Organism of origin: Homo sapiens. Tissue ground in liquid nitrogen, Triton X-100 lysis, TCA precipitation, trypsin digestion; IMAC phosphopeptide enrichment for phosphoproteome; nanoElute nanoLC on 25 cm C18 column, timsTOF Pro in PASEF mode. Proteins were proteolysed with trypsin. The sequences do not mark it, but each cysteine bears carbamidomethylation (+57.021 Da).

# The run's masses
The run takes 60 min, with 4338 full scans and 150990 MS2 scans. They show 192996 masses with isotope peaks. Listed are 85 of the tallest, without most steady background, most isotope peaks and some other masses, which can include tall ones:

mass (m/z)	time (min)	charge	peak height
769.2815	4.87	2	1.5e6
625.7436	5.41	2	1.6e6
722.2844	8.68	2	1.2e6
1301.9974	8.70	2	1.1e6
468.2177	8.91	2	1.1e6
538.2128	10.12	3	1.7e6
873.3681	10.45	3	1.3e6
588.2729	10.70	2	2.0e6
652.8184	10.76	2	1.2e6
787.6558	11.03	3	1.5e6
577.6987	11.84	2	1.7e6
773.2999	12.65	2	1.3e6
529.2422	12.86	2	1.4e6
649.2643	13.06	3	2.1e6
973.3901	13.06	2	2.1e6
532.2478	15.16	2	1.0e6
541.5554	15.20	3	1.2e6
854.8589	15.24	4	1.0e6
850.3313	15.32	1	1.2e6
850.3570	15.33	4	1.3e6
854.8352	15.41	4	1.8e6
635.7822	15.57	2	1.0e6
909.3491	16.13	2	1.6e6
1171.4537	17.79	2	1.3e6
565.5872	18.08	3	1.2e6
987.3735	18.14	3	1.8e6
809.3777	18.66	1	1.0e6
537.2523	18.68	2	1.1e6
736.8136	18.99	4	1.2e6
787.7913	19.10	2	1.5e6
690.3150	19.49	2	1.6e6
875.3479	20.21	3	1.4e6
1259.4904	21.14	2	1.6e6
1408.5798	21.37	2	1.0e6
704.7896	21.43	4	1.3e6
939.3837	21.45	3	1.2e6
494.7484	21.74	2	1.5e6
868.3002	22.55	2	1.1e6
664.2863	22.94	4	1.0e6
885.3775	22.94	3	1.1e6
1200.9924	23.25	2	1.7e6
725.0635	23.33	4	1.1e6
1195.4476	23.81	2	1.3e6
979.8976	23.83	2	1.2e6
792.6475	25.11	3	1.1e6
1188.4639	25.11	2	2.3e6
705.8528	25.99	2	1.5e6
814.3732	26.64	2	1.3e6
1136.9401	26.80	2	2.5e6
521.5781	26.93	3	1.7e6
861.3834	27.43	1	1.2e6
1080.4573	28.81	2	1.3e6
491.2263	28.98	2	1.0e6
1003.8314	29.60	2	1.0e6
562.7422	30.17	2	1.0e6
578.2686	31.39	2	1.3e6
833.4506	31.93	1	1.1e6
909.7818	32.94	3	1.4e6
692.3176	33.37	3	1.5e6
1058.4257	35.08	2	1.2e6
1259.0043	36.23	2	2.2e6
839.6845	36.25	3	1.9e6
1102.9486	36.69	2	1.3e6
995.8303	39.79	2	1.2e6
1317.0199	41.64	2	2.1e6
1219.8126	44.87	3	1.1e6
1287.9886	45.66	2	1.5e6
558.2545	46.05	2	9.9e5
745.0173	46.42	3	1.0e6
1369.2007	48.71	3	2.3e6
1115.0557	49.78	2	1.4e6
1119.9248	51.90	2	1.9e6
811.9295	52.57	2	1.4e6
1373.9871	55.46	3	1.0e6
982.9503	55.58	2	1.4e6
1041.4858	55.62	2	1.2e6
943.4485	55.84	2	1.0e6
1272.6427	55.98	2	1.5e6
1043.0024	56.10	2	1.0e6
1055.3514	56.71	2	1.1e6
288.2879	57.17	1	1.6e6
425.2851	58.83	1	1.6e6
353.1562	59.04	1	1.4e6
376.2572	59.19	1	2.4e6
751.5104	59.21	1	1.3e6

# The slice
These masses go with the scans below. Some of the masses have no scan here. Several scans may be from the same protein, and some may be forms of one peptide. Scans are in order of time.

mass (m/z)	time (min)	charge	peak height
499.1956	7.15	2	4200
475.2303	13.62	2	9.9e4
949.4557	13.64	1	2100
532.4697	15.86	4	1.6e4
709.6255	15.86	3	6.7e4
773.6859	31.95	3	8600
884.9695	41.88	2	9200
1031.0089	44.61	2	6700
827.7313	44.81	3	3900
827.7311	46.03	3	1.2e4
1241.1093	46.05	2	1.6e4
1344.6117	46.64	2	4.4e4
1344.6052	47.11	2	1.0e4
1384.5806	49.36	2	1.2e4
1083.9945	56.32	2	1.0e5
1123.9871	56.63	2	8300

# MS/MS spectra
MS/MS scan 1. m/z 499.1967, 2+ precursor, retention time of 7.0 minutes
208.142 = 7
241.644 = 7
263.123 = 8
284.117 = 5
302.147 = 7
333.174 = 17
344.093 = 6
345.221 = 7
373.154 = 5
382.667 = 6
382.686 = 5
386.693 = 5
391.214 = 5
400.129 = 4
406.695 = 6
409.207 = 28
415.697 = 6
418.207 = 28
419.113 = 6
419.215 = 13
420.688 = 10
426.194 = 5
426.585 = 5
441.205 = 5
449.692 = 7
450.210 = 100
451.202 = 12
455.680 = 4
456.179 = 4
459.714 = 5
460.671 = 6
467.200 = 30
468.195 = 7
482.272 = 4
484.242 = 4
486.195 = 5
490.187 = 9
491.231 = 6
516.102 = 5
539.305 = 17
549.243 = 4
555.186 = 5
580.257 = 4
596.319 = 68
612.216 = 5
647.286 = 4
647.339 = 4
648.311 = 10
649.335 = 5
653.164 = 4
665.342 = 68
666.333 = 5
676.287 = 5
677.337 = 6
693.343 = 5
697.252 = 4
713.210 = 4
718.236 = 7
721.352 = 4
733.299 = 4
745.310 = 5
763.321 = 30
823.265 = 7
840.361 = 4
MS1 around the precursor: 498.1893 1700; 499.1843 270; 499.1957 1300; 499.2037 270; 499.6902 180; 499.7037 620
Peak identities:
y4++ 241.644
y7-H3PO4++ 333.174
y3 345.221
y7-H2O++ 373.154
y8-H3PO4++ 406.695
p-H3PO4++ 450.210
y8++ 455.680
y8++ 13C 456.179
p-CH4SO++ 467.200
y4 482.272
p-H2O++ 490.187
b5 516.102
y5 539.305
b6-H3PO4 555.186
y6 596.319
b7-H3PO4 612.216
b6 653.164
y7-H3PO4 665.342
y7-H2O 745.310
y7 763.321
b8 823.265
Best candidate: SM[+15.9949]S[+79.9663]GGHGLR
ID confidence: 0.99

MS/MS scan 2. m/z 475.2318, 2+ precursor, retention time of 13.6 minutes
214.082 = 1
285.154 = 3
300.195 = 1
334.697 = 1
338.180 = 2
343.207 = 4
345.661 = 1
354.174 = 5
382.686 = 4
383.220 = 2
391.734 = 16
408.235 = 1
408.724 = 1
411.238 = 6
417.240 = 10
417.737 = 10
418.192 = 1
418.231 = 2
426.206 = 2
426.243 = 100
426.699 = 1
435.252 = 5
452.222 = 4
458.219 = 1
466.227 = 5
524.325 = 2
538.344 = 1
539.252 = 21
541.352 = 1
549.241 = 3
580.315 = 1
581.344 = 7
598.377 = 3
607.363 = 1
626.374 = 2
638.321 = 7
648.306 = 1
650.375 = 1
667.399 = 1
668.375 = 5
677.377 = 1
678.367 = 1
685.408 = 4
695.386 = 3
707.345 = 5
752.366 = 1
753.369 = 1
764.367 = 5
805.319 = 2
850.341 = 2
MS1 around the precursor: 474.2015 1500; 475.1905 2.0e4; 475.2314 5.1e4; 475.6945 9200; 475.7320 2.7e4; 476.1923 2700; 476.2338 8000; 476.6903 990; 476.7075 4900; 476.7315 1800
Peak identities:
y6-NH3++ 334.697
y6++ 343.207
y7-NH3++ 383.220
y7++ 391.734
p-H3PO4++ 426.243
p-H2O++ 466.227
y4-NH3 524.325
y4 541.352
b6-H3PO4 580.315
y5-NH3 581.344
y5 598.377
y6-H2O 667.399
y6-NH3 668.375
b7-H3PO4 677.377
y6 685.408
Best candidate: S[+79.9663]PSGLRPR
ID confidence: 0.99

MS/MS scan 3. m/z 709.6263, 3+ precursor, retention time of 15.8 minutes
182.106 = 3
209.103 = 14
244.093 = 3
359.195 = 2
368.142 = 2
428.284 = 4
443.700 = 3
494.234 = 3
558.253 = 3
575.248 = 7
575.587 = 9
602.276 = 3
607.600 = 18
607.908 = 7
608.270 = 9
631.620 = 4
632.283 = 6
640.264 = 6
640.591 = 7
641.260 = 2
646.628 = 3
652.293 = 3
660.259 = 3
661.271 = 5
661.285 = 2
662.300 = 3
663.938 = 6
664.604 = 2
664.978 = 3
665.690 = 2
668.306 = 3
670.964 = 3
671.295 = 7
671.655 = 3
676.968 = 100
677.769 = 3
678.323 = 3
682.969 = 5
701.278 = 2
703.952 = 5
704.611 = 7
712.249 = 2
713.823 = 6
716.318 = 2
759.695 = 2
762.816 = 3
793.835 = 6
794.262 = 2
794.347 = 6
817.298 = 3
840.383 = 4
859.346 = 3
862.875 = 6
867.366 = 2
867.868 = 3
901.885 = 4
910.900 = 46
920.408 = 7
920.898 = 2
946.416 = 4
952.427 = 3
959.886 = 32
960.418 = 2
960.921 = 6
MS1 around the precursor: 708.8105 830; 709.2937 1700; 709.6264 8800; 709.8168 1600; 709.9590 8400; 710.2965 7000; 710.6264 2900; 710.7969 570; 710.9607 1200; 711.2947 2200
Peak identities:
b2 209.103
internal-QD 244.093
y9++ 558.253
y14+++ 607.908
y15+++ 640.264
y16+++ 663.938
p-H3PO4+++ 676.968
p-NH3+++ 703.952
y12-H3PO4++ 713.823
b6 716.318
y12++ 762.816
y13-H3PO4++ 793.835
y7-NH3 840.383
y15-H3PO4++ 910.900
y16-H3PO4++ 946.416
y15++ 959.886
Best candidate: HAPHCLS[+79.9663]EEEGEQDRPR
ID confidence: 0.90

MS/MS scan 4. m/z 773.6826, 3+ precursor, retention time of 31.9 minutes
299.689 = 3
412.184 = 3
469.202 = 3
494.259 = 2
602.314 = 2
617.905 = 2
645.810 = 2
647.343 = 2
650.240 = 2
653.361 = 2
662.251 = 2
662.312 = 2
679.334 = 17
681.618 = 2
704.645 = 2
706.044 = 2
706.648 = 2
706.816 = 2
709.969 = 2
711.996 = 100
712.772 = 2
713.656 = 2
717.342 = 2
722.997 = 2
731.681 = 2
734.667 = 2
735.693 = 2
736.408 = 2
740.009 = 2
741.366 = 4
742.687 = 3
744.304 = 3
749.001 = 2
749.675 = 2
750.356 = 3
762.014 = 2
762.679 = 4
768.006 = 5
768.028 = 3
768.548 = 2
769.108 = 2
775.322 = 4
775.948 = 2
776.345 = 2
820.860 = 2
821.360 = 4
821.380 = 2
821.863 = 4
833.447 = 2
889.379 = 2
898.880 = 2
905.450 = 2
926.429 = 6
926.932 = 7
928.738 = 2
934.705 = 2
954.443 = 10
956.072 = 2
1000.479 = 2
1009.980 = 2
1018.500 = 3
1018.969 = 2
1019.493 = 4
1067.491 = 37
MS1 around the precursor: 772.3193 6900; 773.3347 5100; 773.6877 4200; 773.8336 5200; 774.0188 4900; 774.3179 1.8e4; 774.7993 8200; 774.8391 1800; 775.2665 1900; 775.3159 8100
Peak identities:
y5++ 299.689
b4 412.184
b5 469.202
internal-PEGPL 494.259
b7-NH3 662.312
b7 679.334
y19+++ 711.996
p-NH3+++ 768.028
y14++ 820.860
y17-H3PO4++ 905.450
y17++ 954.443
y18-H2O++ 1009.980
y19-H3PO4++ 1018.500
y18++ 1018.969
b11-H3PO4 1019.493
y19++ 1067.491
Best candidate: GQPEGPLPSSS[+79.9663]PRS[+79.9663]PSGLRPR
ID confidence: 0.30
Lower-ranked matches: GQPEGPLPSSSPRS[+79.9663]PS[+79.9663]GLRPR (0.15); GQPEGPLPS[+79.9663]SSPRS[+79.9663]PSGLRPR (0.10); GQPEGPLPSSS[+79.9663]PRSPS[+79.9663]GLRPR (0.10)

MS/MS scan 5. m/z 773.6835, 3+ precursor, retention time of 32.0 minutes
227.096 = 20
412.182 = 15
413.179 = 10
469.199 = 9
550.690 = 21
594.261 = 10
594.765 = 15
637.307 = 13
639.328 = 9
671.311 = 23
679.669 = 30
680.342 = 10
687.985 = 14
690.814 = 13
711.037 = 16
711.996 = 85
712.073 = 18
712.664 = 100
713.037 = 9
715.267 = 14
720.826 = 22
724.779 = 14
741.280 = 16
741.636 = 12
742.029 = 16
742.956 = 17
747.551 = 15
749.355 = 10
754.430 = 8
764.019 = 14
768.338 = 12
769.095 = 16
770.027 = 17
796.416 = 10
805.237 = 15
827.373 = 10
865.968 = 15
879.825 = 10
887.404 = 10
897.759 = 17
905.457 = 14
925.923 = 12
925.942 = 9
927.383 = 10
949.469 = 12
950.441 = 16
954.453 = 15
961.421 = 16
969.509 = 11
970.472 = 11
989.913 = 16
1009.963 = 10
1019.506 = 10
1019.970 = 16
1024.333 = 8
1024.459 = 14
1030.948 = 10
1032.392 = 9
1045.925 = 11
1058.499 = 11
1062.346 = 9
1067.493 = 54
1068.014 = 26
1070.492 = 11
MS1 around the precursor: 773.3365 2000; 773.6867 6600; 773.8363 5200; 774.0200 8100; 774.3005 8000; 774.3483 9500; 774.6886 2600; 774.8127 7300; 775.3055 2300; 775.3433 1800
Peak identities:
b4 412.182
b5 469.199
y19+++ 711.996
y17-H3PO4++ 905.457
y16++ 925.942
y8 949.469
b10 950.441
y17++ 954.453
y18-H2O++ 1009.963
b19++ 1024.459
y19-H2O++ 1058.499
y19++ 1067.493
Best candidate: GQPEGPLPSSS[+79.9663]PRS[+79.9663]PSGLRPR
ID confidence: 0.30
Lower-ranked matches: GQPEGPLPSSSPRS[+79.9663]PS[+79.9663]GLRPR (0.15); GQPEGPLPSSS[+79.9663]PRSPS[+79.9663]GLRPR (0.15); GQPEGPLPS[+79.9663]SSPRS[+79.9663]PSGLRPR (0.10)

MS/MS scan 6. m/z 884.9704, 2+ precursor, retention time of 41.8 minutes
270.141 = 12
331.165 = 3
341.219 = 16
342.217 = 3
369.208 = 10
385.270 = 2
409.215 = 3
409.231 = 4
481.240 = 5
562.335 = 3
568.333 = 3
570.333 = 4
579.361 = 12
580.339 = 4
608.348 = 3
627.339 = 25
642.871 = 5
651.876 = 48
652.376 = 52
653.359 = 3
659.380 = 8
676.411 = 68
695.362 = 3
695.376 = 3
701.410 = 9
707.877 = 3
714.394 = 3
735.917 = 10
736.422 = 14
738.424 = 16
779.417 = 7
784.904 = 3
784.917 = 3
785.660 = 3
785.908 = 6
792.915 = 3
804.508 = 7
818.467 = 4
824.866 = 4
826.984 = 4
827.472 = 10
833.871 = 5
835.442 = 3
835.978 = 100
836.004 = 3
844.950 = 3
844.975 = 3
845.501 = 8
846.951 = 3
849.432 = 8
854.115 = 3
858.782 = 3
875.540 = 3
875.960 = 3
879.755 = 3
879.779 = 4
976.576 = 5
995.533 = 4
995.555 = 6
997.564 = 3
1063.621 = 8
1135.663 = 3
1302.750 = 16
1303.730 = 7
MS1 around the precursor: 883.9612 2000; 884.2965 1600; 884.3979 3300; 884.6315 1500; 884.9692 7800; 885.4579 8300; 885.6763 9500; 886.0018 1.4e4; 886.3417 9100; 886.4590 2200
Peak identities:
b3-H3PO4 270.141
b4-H3PO4 369.208
y5-NH3 562.335
y5 579.361
y13-H2O++ 642.871
y13++ 651.876
y13++ 13C 652.376
y6-NH3 659.380
y6 676.411
b8-H3PO4 695.376
y14++ 701.410
y15-H3PO4++ 735.917
y15-H3PO4++ 13C 736.422
y15++ 784.917
y7 804.508
p-H3PO4++ 835.978
y8 875.540
p-H2O++ 875.960
y9 976.576
b11-H3PO4 995.555
y10 1063.621
y13 1302.750
Best candidate: SLS[+79.9663]VPAASTAKPPPLPR
ID confidence: 0.90
Lower-ranked matches: S[+79.9663]LSVPAASTAKPPPLPR (0.05)

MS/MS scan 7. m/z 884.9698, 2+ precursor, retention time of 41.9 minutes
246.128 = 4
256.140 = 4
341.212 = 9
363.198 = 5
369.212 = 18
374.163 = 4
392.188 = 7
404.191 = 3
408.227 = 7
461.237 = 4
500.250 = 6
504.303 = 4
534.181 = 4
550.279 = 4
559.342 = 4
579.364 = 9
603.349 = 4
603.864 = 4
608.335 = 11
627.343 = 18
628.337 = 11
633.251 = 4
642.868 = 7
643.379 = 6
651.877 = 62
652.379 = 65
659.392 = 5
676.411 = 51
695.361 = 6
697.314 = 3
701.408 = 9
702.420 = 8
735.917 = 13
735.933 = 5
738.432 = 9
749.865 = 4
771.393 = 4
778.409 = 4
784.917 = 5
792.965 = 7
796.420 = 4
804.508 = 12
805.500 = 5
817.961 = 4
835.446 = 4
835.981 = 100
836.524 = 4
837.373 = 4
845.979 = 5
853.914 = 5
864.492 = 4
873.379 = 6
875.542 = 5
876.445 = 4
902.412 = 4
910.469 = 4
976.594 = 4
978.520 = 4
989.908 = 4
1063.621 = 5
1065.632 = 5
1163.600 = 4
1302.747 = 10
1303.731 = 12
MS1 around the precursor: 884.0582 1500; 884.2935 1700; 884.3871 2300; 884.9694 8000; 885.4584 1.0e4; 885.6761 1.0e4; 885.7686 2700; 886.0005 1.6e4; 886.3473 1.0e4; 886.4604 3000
Same precursor as scan 6 and at about the same time. Recurring here: scan 6's y7, y8, y9, y10, y13, y13++, y14++ and y15++.
Peak identities:
b4-H3PO4 369.212
y5 579.364
y12++ 603.349
b7-H3PO4 608.335
y13-H2O++ 642.868
y13++ 651.877
y13++ 13C 652.379
y6-NH3 659.392
y6 676.411
b8-H3PO4 695.361
y14++ 701.408
y15-H3PO4++ 735.933
y15++ 784.917
b9-H3PO4 796.420
y7 804.508
p-H3PO4++ 835.981
y8 875.542
p-NH3++ 876.445
y9 976.594
y10 1063.621
y13 1302.747
Best candidate: SLS[+79.9663]VPAASTAKPPPLPR
ID confidence: 0.95

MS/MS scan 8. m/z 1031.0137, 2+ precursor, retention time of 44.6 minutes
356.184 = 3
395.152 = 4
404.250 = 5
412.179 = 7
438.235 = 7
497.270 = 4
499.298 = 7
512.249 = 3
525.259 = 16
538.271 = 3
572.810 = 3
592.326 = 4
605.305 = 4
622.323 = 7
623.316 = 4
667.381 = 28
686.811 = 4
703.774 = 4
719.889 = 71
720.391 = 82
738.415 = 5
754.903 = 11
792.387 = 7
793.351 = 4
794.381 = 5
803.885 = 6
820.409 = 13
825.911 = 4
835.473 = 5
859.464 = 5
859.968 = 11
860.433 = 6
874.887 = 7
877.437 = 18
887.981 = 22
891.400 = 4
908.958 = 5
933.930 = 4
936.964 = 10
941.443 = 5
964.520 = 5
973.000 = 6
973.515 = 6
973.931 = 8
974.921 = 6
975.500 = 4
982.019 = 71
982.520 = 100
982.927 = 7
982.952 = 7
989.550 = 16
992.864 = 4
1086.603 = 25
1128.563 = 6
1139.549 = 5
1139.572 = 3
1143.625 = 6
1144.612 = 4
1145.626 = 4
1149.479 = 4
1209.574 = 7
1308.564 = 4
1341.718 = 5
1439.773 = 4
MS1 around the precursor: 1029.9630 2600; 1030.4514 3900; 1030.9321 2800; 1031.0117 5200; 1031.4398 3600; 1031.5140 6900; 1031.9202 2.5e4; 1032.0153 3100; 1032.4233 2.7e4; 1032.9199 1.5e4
Peak identities:
b5-H2O 438.235
y5 499.298
b6-H3PO4 525.259
b7-H3PO4 622.323
y7 667.381
y16++ 719.889
y16++ 13C 720.391
y8 738.415
y17-H2O++ 794.381
b9-H3PO4 820.409
y9 835.473
y19-H3PO4++ 859.464
b10-H3PO4 877.437
y20-H3PO4++ 887.981
y20++ 936.964
p-H3PO4++ 982.019
p-H3PO4++ 13C 982.520
y11 989.550
y12 1086.603
b13-H3PO4 1128.563
y13 1143.625
y15 1341.718
Best candidate: TSGPLS[+79.9663]PPTGPPGPAPAGPAVR
ID confidence: 0.99

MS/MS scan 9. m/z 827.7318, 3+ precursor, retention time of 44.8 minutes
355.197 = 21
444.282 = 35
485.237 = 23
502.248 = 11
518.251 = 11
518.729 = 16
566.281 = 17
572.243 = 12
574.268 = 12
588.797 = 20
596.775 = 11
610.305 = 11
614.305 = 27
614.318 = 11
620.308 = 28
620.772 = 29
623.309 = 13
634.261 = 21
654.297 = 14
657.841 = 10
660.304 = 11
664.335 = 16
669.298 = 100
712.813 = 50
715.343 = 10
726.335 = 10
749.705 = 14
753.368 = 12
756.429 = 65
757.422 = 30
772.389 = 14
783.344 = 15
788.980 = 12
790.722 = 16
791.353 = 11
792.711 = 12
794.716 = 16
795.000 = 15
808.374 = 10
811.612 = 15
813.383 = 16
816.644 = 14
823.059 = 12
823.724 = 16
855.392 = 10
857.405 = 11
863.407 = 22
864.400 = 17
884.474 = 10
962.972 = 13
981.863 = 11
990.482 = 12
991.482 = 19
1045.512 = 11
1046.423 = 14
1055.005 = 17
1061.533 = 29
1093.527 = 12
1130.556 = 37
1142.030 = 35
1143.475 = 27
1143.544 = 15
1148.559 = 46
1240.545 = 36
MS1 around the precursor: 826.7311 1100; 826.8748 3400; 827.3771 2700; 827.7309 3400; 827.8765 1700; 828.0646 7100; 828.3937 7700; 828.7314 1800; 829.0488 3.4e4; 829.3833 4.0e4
Peak identities:
b4-H2O 355.197
y4 444.282
b5 502.248
y7 756.429
b8 772.389
y22+++ 794.716
b16++ 863.407
y8 884.474
y18++ 990.482
y19++ 1055.005
y21++ 1142.030
Best candidate: VVSSEGGRPSVDLS[+79.9663]FQPSQPLSK
ID confidence: 0.55
Lower-ranked matches: VVSSEGGRPS[+79.9663]VDLSFQPSQPLSK (0.35)

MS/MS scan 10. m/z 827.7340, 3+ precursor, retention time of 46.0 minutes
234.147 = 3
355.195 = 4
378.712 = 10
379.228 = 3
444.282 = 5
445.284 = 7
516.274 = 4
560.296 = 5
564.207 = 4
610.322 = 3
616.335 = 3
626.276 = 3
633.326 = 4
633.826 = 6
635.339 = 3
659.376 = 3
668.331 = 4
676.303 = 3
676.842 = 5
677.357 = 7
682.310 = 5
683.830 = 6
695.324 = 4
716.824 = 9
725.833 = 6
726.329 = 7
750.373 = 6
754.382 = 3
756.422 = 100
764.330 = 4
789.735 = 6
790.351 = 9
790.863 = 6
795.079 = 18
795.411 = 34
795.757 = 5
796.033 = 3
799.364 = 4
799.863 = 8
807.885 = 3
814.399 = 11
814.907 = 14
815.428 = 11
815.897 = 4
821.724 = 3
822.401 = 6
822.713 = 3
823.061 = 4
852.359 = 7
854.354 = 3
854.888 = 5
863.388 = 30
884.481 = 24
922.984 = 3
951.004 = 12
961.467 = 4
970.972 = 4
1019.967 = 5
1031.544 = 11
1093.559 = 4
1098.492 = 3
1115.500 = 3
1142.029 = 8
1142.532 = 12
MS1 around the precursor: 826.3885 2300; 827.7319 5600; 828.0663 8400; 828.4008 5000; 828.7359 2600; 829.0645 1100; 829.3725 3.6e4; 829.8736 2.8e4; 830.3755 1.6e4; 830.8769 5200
Peak identities:
y2 234.147
b4-H3PO4 355.195
y7++ 378.712
y4 444.282
y9++ 516.274
b5-H2O 564.207
y11++ 616.335
b13-H3PO4++ 633.326
b13-H3PO4++ 13C 633.826
y6 659.376
b14-H3PO4++ 676.842
b13++ 682.310
b14-H2O++ 716.824
b14++ 725.833
b14++ 13C 726.329
b15-H3PO4++ 750.373
b8-H3PO4 754.382
y7 756.422
b15-H2O++ 790.351
b15-NH3++ 790.863
p-H3PO4+++ 795.079
p-H3PO4+++ 13C 795.411
b15++ 799.364
b16-H3PO4++ 814.399
b16-H3PO4++ 13C 814.907
y15++ 815.428
p-H2O+++ 821.724
b8 852.359
b16-NH3++ 854.888
b16++ 863.388
y8 884.481
y9 1031.544
y21++ 1142.029
y21++ 13C 1142.532
Best candidate: VVS[+79.9663]SEGGRPSVDLSFQPSQPLSK
ID confidence: 0.60
Lower-ranked matches: VVSS[+79.9663]EGGRPSVDLSFQPSQPLSK (0.40)

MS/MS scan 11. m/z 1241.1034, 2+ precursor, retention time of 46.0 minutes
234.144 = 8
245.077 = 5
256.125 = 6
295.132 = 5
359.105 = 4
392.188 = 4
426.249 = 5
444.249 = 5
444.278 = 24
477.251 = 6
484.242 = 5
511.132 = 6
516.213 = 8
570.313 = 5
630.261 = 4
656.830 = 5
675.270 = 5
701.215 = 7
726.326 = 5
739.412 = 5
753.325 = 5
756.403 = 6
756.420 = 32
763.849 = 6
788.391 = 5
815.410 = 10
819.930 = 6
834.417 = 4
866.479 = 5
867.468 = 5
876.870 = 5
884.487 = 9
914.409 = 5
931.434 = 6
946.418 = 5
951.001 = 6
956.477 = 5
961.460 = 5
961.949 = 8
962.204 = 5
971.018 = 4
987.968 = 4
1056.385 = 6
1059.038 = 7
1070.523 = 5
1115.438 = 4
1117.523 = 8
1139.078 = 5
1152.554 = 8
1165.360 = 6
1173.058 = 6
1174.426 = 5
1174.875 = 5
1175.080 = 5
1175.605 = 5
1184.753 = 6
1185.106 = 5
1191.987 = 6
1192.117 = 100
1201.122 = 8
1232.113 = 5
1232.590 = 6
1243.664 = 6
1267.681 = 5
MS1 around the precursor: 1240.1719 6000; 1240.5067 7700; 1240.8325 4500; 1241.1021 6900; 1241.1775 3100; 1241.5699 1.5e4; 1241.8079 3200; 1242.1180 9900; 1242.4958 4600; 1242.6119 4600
Peak identities:
y2 234.144
y4 444.278
b5-H3PO4 484.242
y7-NH3 739.412
y7 756.420
y8-H2O 866.479
y8-NH3 867.468
y8 884.487
b18-H2O++ 946.418
b11-H2O 1117.523
b12-H3PO4 1152.554
p-H3PO4++ 1192.117
p-H2O++ 1232.113
p-NH3++ 1232.590
Best candidate: VVSS[+79.9663]EGGRPSVDLSFQPSQPLSK
ID confidence: 0.30
Lower-ranked matches: VVSSEGGRPS[+79.9663]VDLSFQPSQPLSK (0.25); VVS[+79.9663]SEGGRPSVDLSFQPSQPLSK (0.20); VVSSEGGRPSVDLS[+79.9663]FQPSQPLSK (0.10)

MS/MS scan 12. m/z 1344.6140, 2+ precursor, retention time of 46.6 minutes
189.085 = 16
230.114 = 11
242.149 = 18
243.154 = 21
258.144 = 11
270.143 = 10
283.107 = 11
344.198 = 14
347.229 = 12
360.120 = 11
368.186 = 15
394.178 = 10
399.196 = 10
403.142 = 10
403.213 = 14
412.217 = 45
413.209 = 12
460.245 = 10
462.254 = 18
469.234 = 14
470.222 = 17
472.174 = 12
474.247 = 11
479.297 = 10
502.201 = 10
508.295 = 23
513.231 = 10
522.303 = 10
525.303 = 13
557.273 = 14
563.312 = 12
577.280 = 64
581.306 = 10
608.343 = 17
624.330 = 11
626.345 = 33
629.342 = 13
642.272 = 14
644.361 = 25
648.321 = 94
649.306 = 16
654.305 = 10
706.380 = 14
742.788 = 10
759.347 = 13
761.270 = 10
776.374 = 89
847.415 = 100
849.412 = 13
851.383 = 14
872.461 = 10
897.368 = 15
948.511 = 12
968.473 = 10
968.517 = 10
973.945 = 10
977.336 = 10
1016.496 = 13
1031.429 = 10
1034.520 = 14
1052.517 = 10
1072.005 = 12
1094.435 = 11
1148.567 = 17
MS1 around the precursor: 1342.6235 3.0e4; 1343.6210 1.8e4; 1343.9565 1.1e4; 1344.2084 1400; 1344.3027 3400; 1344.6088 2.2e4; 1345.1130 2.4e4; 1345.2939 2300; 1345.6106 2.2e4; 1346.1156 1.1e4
Peak identities:
internal-TS 189.085
internal-QT 230.114
b2 242.149
internal-SLG 258.144
y3 347.229
internal-SADE 403.142
b4-H2O 412.217
y4 462.254
b5-H2O 525.303
y5 577.280
b6-H2O 626.345
b6 644.361
y6 648.321
y7-NH3 759.347
y7 776.374
y8 847.415
y20-H3PO4++ 973.945
Best candidate: IQTSLTSASLGSADENS[+79.9663]VAQADDSLK
ID confidence: 0.60
Lower-ranked matches: IQTSLTSASLGS[+79.9663]ADENSVAQADDSLK (0.20); IQTSLTSAS[+79.9663]LGSADENSVAQADDSLK (0.05)

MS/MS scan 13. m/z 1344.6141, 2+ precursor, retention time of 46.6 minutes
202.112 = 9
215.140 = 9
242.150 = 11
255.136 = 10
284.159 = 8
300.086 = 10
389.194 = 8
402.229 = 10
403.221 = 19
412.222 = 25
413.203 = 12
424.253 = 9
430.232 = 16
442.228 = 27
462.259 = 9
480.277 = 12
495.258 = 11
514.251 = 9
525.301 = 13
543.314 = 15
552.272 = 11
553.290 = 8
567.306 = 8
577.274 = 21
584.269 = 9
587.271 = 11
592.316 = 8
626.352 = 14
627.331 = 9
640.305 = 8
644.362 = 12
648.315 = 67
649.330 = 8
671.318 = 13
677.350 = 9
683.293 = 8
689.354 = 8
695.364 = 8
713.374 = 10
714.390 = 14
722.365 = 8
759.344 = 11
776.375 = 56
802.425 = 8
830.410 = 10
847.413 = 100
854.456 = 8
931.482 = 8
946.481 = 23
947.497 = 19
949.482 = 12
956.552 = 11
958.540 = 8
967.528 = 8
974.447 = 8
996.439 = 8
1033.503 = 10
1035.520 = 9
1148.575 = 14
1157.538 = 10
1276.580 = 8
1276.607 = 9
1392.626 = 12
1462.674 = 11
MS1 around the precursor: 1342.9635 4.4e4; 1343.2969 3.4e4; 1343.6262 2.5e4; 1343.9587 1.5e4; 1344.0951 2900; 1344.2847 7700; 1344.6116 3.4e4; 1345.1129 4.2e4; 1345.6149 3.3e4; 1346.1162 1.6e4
Peak identities:
internal-LT 215.140
b2 242.150
internal-TSLT 403.221
b4-H2O 412.222
b4-NH3 413.203
b4 430.232
y4 462.259
b5-H2O 525.301
b5 543.314
y5 577.274
b6-H2O 626.352
b6-NH3 627.331
b6 644.362
y6 648.315
b7-H2O 713.374
y7-NH3 759.344
y7 776.375
b8 802.425
y8 847.413
y9 946.481
y10 1033.503
y12 1276.607
y14 1462.674
Best candidate: IQTSLTSASLGS[+79.9663]ADENSVAQADDSLK
ID confidence: 0.60
Lower-ranked matches: IQTSLTSAS[+79.9663]LGSADENSVAQADDSLK (0.35)

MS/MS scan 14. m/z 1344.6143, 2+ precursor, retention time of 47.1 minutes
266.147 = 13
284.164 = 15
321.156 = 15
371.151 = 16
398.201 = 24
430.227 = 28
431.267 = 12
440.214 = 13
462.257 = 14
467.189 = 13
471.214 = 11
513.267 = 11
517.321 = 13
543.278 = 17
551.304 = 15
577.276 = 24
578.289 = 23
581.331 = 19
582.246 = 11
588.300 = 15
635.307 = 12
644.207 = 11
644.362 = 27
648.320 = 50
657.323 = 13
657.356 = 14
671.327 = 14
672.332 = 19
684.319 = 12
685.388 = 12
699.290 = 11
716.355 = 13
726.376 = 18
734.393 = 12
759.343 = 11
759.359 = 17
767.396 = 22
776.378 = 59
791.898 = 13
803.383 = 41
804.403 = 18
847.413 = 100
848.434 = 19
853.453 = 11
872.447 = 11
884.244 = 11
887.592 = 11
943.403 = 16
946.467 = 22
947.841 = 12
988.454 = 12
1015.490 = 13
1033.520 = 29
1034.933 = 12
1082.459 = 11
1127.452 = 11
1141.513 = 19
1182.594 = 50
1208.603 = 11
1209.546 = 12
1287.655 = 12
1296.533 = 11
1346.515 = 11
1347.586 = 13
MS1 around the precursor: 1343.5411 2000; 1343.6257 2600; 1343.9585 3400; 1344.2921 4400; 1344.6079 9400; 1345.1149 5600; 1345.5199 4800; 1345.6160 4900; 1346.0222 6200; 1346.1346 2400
Peak identities:
b4 430.227
y4 462.257
y5 577.276
b6 644.362
y6 648.320
y7-NH3 759.359
y7 776.378
y8 847.413
b9-NH3 872.447
y9 946.467
y10-H2O 1015.490
y10 1033.520
b12-NH3 1209.546
Best candidate: IQTSLTSASLGS[+79.9663]ADENSVAQADDSLK
ID confidence: 0.60
Lower-ranked matches: IQTSLTSAS[+79.9663]LGSADENSVAQADDSLK (0.15); IQTSLTSASLGSADENS[+79.9663]VAQADDSLK (0.10); IQTSLTS[+79.9663]ASLGSADENSVAQADDSLK (0.05)

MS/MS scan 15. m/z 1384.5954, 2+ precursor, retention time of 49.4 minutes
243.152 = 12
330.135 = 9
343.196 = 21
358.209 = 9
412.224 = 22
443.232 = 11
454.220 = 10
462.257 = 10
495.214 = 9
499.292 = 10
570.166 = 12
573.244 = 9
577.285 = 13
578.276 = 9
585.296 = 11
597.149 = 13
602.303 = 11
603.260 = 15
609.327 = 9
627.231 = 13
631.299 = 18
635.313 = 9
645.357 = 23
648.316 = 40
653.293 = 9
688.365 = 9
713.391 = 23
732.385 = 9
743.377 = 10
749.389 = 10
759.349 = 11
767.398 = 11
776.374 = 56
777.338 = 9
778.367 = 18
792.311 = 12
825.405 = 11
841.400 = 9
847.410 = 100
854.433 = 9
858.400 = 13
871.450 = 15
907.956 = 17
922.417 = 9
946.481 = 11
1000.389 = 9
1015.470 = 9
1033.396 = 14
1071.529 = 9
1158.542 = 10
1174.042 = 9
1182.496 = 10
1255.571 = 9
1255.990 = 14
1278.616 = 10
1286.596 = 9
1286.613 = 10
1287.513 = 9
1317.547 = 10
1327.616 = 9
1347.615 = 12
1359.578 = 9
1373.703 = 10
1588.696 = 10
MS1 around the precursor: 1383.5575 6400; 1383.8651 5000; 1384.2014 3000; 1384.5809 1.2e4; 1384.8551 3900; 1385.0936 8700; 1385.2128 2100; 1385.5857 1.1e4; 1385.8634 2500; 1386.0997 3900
Peak identities:
b3 343.196
y4 462.257
y5 577.285
y6 648.316
y7-NH3 759.349
y7 776.374
y8 847.410
b9-H3PO4 871.450
y9 946.481
y16-H3PO4 1588.696
Best candidate: IQTSLTSAS[+79.9663]LGSADENS[+79.9663]VAQADDSLK
ID confidence: 0.20
Lower-ranked matches: IQTSLTSAS[+79.9663]LGS[+79.9663]ADENSVAQADDSLK (0.20); IQTS[+79.9663]LTSASLGS[+79.9663]ADENSVAQADDSLK (0.10); IQTS[+79.9663]LTSASLGSADENS[+79.9663]VAQADDSLK (0.10)

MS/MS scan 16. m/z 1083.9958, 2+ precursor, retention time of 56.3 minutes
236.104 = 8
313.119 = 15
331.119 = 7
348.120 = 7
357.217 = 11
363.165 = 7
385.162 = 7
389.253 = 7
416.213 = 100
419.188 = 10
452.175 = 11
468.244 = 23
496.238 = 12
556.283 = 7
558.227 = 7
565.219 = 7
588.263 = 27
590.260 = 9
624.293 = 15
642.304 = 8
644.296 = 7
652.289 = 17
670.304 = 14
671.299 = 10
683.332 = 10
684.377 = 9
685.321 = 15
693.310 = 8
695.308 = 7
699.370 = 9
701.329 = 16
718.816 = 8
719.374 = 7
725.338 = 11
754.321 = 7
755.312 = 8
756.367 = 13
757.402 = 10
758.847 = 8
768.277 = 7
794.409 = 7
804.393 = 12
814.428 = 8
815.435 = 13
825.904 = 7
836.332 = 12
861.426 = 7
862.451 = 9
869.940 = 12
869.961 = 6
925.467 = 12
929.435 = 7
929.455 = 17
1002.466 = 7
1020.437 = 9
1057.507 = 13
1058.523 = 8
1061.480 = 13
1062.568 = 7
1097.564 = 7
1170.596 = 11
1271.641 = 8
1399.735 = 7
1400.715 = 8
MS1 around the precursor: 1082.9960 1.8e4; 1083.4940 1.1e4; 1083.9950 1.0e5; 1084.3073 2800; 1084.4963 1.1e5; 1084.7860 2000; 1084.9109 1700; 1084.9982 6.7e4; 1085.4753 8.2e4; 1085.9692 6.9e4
Peak identities:
b4-H3PO4 331.119
y4 416.213
internal-PELQ 468.244
y6 588.263
b7-H3PO4 670.304
y7-H2O 683.332
b7 768.277
y8 814.428
y16-NH3++ 861.426
y16++ 869.940
y9 929.455
y10 1057.507
y11 1170.596
y12 1271.641
Best candidate: SSSS[+79.9663]PELQTLQDILGDPGDK
ID confidence: 0.45
Lower-ranked matches: S[+79.9663]SSSPELQTLQDILGDPGDK (0.25); SSS[+79.9663]SPELQTLQDILGDPGDK (0.10); SS[+79.9663]SSPELQTLQDILGDPGDK (0.05)

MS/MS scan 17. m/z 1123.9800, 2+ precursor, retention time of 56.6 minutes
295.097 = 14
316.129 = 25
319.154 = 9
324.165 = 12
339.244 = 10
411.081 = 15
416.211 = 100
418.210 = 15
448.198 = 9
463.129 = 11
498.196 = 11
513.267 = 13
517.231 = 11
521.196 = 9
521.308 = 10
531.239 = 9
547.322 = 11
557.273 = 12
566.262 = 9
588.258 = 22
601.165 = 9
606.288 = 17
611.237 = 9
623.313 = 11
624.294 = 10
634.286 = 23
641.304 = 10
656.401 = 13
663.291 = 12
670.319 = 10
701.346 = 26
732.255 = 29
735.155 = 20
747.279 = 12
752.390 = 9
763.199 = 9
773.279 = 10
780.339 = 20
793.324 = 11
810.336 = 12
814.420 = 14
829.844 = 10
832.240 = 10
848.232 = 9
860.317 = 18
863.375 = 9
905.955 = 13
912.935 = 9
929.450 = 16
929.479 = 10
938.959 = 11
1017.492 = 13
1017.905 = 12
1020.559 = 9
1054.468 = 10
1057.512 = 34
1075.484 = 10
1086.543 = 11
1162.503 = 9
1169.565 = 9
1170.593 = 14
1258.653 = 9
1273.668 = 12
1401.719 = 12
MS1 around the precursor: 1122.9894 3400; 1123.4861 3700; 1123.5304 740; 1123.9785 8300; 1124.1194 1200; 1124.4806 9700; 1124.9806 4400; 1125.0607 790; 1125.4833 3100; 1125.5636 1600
Peak identities:
y3 319.154
b4-H3PO4 411.081
y4 416.211
y5 531.239
y6 588.258
y7 701.346
b6 735.155
y8 814.420
b7 848.232
y9 929.450
y10 1057.512
y11 1170.593
Best candidate: S[+79.9663]SSS[+79.9663]PELQTLQDILGDPGDK
ID confidence: 0.40
Lower-ranked matches: SSS[+79.9663]S[+79.9663]PELQTLQDILGDPGDK (0.20); SS[+79.9663]SS[+79.9663]PELQTLQDILGDPGDK (0.20); S[+79.9663]SS[+79.9663]SPELQTLQDILGDPGDK (0.10)

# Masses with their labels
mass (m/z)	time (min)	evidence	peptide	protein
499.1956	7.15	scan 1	SM[+15.9949]S[+79.9663]GGHGLR	TSC2
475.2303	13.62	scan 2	S[+79.9663]PSGLRPR	TSC2
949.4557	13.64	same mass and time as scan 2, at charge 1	S[+79.9663]PSGLRPR	TSC2
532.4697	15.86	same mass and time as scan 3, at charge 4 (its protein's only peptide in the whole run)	HAPHCLS[+79.9663]EEEGEQDRPR	DNAJB6 (rests on one peptide)
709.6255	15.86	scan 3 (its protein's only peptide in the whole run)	HAPHCLS[+79.9663]EEEGEQDRPR	DNAJB6 (rests on one peptide)
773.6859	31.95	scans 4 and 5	GQPEGPLPSSS[+79.9663]PRS[+79.9663]PSGLRPR (only a guess)	TSC2, if the peptide is right
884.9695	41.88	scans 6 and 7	SLS[+79.9663]VPAASTAKPPPLPR	TSC2
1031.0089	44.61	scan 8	TSGPLS[+79.9663]PPTGPPGPAPAGPAVR	TSC2
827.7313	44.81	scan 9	VVSSEGGRPSVDLS[+79.9663]FQPSQPLSK (site uncertain)	TSC2
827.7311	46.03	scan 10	VVS[+79.9663]SEGGRPSVDLSFQPSQPLSK (site uncertain)	TSC2
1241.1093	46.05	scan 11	VVSS[+79.9663]EGGRPSVDLSFQPSQPLSK (site uncertain)	TSC2
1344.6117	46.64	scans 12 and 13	IQTSLTSASLGS[+79.9663]ADENSVAQADDSLK (site uncertain)	TSC2
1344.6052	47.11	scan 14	IQTSLTSASLGS[+79.9663]ADENSVAQADDSLK (site uncertain)	TSC2
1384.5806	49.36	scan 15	IQTSLTSAS[+79.9663]LGSADENS[+79.9663]VAQADDSLK (only a guess)	TSC2, if the peptide is right
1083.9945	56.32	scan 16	SSSS[+79.9663]PELQTLQDILGDPGDK (site uncertain)	TSC2
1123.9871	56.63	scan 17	S[+79.9663]SSS[+79.9663]PELQTLQDILGDPGDK (site uncertain)	TSC2

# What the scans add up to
- Scans 1, 2, 6, 7, 8, 9, 10, 11, 12, 13, 14, 16 and 17: 7 peptides of Tuberin (TSC2, P49815). These scans cover residues 659-680, 991-1016, 1130-1138, 1252-1268, 1362-1404 and 1452-1459 of its 1807 residues. Scans 4, 5 and 15 may belong here too.